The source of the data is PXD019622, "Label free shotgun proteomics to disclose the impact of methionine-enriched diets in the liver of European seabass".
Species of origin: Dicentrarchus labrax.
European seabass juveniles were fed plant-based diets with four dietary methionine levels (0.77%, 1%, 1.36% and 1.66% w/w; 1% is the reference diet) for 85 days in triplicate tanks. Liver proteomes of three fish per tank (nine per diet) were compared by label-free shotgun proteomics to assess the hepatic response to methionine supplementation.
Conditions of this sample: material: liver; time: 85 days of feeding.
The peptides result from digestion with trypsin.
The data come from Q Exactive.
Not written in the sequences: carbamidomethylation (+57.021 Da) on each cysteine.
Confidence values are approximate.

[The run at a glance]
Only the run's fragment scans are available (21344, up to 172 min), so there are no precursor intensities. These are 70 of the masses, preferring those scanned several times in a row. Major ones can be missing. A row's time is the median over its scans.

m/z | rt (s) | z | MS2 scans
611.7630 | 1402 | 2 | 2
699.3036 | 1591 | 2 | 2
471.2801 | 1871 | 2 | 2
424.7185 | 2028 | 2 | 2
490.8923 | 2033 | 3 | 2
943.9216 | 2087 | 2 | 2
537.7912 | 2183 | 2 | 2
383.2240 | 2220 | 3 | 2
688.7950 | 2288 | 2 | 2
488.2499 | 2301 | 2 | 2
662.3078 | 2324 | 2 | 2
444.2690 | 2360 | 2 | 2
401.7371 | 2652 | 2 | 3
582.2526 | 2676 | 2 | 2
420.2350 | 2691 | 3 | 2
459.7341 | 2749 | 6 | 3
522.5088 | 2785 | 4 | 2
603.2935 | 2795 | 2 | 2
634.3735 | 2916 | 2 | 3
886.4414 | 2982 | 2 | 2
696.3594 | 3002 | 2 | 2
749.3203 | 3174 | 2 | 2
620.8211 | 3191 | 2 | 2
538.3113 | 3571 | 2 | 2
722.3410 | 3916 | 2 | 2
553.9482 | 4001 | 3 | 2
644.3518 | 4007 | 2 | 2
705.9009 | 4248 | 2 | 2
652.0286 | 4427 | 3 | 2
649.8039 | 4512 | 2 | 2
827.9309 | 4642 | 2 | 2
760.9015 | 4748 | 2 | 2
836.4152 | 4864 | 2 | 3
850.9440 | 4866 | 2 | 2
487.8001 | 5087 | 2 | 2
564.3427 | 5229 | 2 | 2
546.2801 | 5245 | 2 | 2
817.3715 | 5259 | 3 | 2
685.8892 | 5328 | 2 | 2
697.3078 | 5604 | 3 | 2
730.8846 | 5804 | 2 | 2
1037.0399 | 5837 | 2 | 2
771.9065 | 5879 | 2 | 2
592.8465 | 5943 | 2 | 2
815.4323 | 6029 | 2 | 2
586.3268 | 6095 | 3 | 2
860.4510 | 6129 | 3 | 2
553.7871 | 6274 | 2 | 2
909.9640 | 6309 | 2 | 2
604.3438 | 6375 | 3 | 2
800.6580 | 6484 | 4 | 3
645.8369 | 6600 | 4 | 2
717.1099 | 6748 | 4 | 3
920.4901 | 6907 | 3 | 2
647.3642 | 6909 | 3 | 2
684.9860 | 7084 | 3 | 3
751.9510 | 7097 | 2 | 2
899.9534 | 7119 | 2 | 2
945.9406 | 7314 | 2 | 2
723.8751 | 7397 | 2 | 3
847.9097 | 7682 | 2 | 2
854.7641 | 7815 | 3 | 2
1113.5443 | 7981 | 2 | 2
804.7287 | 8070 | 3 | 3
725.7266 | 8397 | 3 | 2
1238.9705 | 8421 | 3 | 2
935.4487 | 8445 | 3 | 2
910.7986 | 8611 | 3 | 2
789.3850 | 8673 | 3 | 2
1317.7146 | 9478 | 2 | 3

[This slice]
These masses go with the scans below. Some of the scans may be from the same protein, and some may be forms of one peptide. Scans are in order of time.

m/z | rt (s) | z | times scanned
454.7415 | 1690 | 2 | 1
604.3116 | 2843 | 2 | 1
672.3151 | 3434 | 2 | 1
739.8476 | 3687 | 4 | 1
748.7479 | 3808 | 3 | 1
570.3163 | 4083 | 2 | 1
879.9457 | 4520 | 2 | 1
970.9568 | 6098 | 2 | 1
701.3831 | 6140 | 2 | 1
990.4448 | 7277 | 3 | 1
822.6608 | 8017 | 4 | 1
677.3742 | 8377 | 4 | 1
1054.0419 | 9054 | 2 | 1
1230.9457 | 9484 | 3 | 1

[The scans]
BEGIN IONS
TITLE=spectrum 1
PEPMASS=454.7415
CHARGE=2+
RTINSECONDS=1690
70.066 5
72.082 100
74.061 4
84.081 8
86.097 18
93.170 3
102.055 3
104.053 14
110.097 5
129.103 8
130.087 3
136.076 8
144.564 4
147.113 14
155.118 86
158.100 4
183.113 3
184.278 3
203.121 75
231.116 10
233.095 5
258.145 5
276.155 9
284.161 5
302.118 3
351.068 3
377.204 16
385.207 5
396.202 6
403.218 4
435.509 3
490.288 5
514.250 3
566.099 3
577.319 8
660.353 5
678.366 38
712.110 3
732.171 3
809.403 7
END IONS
Shortlist: {"TRFDIEK": "long shot", "TNTTLETK via the M+1 peak": "long shot"}
Different peptides fit this precursor.
Peaks accounted for under the best match: 74.061 [a1], 84.081 [imm(K-NH3)], 86.097 [imm(L/I)], 102.055 [imm(E)], 129.103 [y1-H2O], 130.087 [y1-NH3], 147.113 [y1], 258.145 [y2-H2O], 276.155 [y2]

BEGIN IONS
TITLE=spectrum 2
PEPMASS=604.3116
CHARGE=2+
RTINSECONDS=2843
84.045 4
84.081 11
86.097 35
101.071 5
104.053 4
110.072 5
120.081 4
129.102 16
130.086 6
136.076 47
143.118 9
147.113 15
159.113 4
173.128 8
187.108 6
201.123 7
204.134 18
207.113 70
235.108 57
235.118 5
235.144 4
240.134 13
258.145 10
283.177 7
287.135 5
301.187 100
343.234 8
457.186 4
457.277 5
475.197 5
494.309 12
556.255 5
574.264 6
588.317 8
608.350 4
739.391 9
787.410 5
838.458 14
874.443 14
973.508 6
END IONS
Shortlist: {"AYVSAQMGVPGK": "near certain"}
Peaks accounted for: 84.045 [imm(Q-NH3)], 84.081 [imm(K-NH3)], 101.071 [imm(Q)], 104.053 [imm(M)], 129.102 [y1-H2O], 130.086 [y1-NH3], 136.076 [imm(Y)], 147.113 [y1], 187.108 [y2-NH3], 204.134 [y2], 207.113 [a2], 235.108 [b2], 240.134 [VSA-H2O internal], 258.145 [VSA internal], 283.177 [y3-H2O], 287.135 [SAQ internal], 301.187 [y3], 457.277 [y5], 588.317 [y6], 787.410 [y8], 874.443 [y9], 973.508 [y10]

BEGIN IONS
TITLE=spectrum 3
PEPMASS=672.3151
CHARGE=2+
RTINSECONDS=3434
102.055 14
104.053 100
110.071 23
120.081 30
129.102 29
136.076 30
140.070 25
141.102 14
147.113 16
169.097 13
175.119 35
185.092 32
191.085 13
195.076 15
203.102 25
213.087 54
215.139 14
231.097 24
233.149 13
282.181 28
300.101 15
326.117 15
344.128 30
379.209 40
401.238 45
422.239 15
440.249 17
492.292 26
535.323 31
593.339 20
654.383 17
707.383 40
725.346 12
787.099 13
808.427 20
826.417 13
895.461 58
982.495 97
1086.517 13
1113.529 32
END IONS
Shortlist: {"ETMSSTNTLGFR": "near certain"}
Peaks accounted for: 102.055 [a1], 104.053 [imm(M)], 120.081 [imm(F)], 175.119 [y1], 203.102 [a2], 213.087 [b2-H2O], 215.139 [TL internal], 231.097 [b2], 344.128 [b3-H2O], 379.209 [y3], 492.292 [y4], 593.339 [y5], 707.383 [y6], 808.427 [y7], 895.461 [y8], 982.495 [y9], 1113.529 [y10]

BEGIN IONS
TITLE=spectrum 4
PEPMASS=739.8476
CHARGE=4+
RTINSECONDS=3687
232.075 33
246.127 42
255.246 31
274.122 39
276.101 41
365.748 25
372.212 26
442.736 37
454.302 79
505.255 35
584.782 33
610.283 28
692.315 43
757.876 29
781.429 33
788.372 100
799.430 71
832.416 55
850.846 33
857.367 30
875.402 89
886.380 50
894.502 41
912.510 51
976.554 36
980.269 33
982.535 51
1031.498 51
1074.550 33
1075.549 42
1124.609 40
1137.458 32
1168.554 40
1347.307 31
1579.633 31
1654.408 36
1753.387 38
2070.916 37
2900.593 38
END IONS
Shortlist: none found

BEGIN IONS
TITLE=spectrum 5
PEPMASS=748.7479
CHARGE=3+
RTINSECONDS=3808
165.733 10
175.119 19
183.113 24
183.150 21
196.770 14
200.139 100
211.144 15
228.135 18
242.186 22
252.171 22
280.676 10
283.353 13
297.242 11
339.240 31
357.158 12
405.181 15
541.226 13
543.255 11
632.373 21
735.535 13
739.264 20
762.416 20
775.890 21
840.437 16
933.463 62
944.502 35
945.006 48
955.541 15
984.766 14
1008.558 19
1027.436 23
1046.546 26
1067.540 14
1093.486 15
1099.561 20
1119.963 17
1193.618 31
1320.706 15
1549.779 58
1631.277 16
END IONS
Shortlist: unassigned

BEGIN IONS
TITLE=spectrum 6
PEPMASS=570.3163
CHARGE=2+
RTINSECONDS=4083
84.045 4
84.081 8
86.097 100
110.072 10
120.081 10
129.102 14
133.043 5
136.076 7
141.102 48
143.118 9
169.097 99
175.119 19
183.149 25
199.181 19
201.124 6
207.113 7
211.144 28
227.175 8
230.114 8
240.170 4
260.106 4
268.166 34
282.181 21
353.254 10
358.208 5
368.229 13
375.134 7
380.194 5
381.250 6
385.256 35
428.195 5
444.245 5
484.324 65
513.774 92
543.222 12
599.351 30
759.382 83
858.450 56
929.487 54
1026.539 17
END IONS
Shortlist: {"IPAVCDVPLR": "near certain"}
Peaks accounted for: 86.097 [imm(L/I)], 133.043 [imm(C(cam))], 141.102 [PA-CO internal], 169.097 [PA internal], 175.119 [y1], 183.149 [a2], 211.144 [b2], 260.106 [VC internal], 268.166 [PAV internal], 282.181 [b3], 353.254 [a4], 368.229 [y3-NH3], 375.134 [VCD internal], 380.194 [y6++], 381.250 [b4], 385.256 [y3], 428.195 [PAVC internal], 484.324 [y4], 513.774 [y9++], 543.222 [PAVCD internal], 599.351 [y5], 759.382 [y6], 858.450 [y7], 929.487 [y8], 1026.539 [y9]

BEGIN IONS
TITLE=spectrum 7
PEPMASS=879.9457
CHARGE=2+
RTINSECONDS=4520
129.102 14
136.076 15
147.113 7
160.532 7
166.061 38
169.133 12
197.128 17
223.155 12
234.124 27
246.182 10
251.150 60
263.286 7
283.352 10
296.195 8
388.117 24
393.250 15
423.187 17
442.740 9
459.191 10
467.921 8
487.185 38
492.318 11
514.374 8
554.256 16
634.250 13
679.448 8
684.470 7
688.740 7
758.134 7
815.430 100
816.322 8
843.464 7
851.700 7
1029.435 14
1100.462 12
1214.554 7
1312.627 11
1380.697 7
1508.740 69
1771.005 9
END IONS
Shortlist: {"IHPVVLASICDSYER": "very likely"}
Peaks accounted for: 136.076 [imm(Y)], 223.155 [a2], 251.150 [b2], 296.195 [PVV internal], 554.256 [y4], 1029.435 [y8], 1100.462 [y9], 1312.627 [y11], 1508.740 [y13]

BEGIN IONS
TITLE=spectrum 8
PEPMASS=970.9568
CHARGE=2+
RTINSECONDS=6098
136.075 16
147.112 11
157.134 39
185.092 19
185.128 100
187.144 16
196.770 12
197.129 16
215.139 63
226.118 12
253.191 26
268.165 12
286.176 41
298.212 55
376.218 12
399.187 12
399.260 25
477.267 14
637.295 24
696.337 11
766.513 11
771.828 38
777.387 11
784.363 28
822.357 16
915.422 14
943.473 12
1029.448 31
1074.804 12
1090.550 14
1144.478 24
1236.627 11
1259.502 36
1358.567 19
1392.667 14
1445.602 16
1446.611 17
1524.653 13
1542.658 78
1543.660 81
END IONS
Shortlist: {"IALTPSVDDNMFCTGATK": "near certain"}
Peaks accounted for: 147.112 [y1], 157.134 [a2], 185.092 [PS internal], 185.128 [b2], 187.144 [LT-CO internal], 197.129 [LT-H2O internal], 215.139 [LT internal], 268.165 [ALT-H2O internal], 286.176 [ALT internal], 298.212 [b3], 376.218 [y4], 399.187 [PSVD internal], 399.260 [b4], 477.267 [y5], 637.295 [y6], 771.828 [y14++], 784.363 [y7], 822.357 [y15++], 1029.448 [y9], 1144.478 [y10], 1259.502 [y11], 1358.567 [y12], 1445.602 [y13], 1446.611 [y13 M+1], 1524.653 [y14-H2O], 1542.658 [y14], 1543.660 [y14 M+1]

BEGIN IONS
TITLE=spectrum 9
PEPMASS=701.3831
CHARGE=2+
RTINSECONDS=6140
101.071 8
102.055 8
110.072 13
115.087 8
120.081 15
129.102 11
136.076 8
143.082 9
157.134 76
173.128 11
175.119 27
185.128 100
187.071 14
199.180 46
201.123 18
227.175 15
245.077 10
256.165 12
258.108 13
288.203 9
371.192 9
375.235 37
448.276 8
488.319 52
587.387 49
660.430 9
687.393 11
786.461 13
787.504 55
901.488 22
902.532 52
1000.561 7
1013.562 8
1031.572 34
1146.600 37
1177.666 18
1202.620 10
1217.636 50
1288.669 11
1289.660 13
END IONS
Shortlist: {"LAADEDSLVLSLR": "near certain"}
Peaks accounted for: 102.055 [imm(E)], 115.087 [AA-CO internal], 143.082 [AA internal], 157.134 [a2], 173.128 [SL-CO internal], 175.119 [y1], 185.128 [b2], 187.071 [AD internal], 201.123 [SL internal], 245.077 [DE internal], 256.165 [b3], 258.108 [AAD internal], 288.203 [y2], 371.192 [b4], 375.235 [y3], 488.319 [y4], 587.387 [y5], 787.504 [y7], 902.532 [y8], 1013.562 [y9-H2O], 1031.572 [y9], 1146.600 [y10], 1217.636 [y11], 1288.669 [y12]

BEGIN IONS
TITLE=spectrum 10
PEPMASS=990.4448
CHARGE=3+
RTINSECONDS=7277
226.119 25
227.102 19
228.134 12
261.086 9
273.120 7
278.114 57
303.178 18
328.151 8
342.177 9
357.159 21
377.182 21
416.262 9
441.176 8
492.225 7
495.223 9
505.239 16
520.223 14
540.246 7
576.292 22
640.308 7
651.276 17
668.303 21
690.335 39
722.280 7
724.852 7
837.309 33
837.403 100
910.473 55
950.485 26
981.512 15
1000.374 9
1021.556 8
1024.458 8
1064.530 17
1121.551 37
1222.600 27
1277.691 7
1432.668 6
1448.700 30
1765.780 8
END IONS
Shortlist: not identified

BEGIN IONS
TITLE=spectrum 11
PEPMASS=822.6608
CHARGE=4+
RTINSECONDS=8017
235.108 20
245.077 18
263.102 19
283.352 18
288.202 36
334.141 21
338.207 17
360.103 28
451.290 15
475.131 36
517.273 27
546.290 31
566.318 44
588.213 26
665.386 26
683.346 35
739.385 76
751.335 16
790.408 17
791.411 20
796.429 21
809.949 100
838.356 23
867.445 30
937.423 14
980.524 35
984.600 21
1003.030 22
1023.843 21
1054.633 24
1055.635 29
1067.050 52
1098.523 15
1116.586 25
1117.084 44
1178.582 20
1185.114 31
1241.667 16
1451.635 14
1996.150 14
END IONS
Shortlist: {"AFDDEDIIHVEGNVDPVRDIEIIHEELR": "very likely"}
Peaks accounted for: 288.202 [y2], 334.141 [b3], 360.103 [DDE internal], 475.131 [DDED internal], 546.290 [y4], 683.346 [y5], 790.408 [y20+++], 796.429 [y6], 809.949 [y13++], 1023.843 [y26+++], 1067.050 [y18++], 1116.586 [y19++], 1117.084 [y19++ M+1], 1185.114 [y20++], 1241.667 [y21++]

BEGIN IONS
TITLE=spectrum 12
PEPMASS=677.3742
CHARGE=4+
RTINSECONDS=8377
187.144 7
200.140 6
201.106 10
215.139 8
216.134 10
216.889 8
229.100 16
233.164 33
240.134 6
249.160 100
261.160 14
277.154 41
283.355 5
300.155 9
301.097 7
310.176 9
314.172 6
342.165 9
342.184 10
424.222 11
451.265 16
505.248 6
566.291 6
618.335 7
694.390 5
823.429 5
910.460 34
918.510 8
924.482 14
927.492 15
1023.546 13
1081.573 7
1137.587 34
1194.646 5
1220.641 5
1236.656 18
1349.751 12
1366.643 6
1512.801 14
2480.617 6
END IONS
Shortlist: {"YLFLTSKPMIYLVNLSEKDYIR": "very likely"}
Peaks accounted for: 187.144 [LT-CO internal], 201.106 [PM-CO internal], 215.139 [LT internal], 216.134 [SK internal], 229.100 [PM internal], 233.164 [LF-CO internal], 249.160 [a2], 261.160 [LF internal], 277.154 [b2], 342.184 [PMI internal], 424.222 [b3], 451.265 [y3], 505.248 [PMIY internal], 566.291 [y4], 618.335 [PMIYL internal], 694.390 [y5], 823.429 [y6], 910.460 [y7], 927.492 [y15++], 1023.546 [y8], 1081.573 [b9], 1137.587 [y9], 1194.646 [b10], 1236.656 [y10], 1349.751 [y11], 1512.801 [y12]

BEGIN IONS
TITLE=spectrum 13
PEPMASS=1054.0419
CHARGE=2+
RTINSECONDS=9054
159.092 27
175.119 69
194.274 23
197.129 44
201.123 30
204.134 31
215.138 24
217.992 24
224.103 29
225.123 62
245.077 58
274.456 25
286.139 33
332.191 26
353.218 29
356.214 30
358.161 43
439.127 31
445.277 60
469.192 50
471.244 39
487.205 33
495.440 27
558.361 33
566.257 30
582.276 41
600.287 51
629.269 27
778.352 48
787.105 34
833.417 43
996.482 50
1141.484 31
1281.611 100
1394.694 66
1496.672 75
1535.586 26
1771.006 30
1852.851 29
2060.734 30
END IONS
Shortlist: {"ELEDLLIDAVYCDIIQGK": "very likely"}
Peaks accounted for: 204.134 [y2], 215.138 [a2], 225.123 [b2-H2O], 245.077 [ED internal], 286.139 [DAV internal], 332.191 [y3], 358.161 [LED internal], 439.127 [YCD internal], 445.277 [y4], 469.192 [b4-H2O], 471.244 [LEDL internal], 487.205 [b4], 558.361 [y5], 582.276 [b5-H2O], 600.287 [b5], 833.417 [y7], 996.482 [y8], 1281.611 [y11], 1394.694 [y12]

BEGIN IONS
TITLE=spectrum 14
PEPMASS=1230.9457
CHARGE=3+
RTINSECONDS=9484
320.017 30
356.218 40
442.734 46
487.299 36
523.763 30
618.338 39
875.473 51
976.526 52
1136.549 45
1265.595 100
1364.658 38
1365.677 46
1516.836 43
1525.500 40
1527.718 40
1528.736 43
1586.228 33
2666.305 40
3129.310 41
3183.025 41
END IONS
Shortlist: {"LLELLNPSEVFGDIMIDYTYVECTSAVMQALR": "very likely"}
Peaks accounted for: 356.218 [b3], 487.299 [y4], 618.338 [y5], 875.473 [y8], 976.526 [y9], 1136.549 [y10], 1265.595 [y11], 1364.658 [y12], 1527.718 [y13]

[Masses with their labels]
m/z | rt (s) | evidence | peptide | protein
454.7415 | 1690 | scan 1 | TRFDIEK (only a guess) | -
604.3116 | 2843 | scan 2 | AYVSAQMGVPGK | EIF3F
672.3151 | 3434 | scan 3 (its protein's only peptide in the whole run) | ETMSSTNTLGFR | itpka (rests on one peptide)
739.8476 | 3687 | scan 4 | no label | -
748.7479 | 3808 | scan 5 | no label | -
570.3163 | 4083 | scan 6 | IPAVCDVPLR | Xanthine dehydrogenase/oxidase (A0A8C4IQP1)
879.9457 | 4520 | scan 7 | IHPVVLASICDSYER | EIF3F
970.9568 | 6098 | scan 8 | IALTPSVDDNMFCTGATK | Haptoglobin (A0A1Z1ED57)
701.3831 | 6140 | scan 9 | LAADEDSLVLSLR | lss
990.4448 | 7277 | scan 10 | no label | -
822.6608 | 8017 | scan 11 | AFDDEDIIHVEGNVDPVRDIEIIHEELR | Obg like ATPase 1 (A0A8C4EGE8)
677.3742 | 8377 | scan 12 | YLFLTSKPMIYLVNLSEKDYIR | Obg like ATPase 1 (A0A8C4EGE8)
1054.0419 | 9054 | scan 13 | ELEDLLIDAVYCDIIQGK | PCI domain-containing protein (A0A8C4E1K0)
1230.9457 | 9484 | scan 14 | LLELLNPSEVFGDIMIDYTYVECTSAVMQALR | lss

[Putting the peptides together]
- Scans 2 and 7: 2 peptides of Eukaryotic translation initiation factor 3 subunit F (EIF3F, A0A8C4EMY2). These scans cover residues 103-117 and 224-235 of its 366 residues.
- Scans 9 and 14: 2 peptides of Terpene cyclase/mutase family member (lss, A0A8C4I6W1). These scans cover residues 249-261 and 512-543 of its 735 residues.
- Scans 11 and 12: 2 peptides of Obg like ATPase 1 (A0A8C4EGE8). These scans cover residues 125-152 and 216-237 of its 369 residues.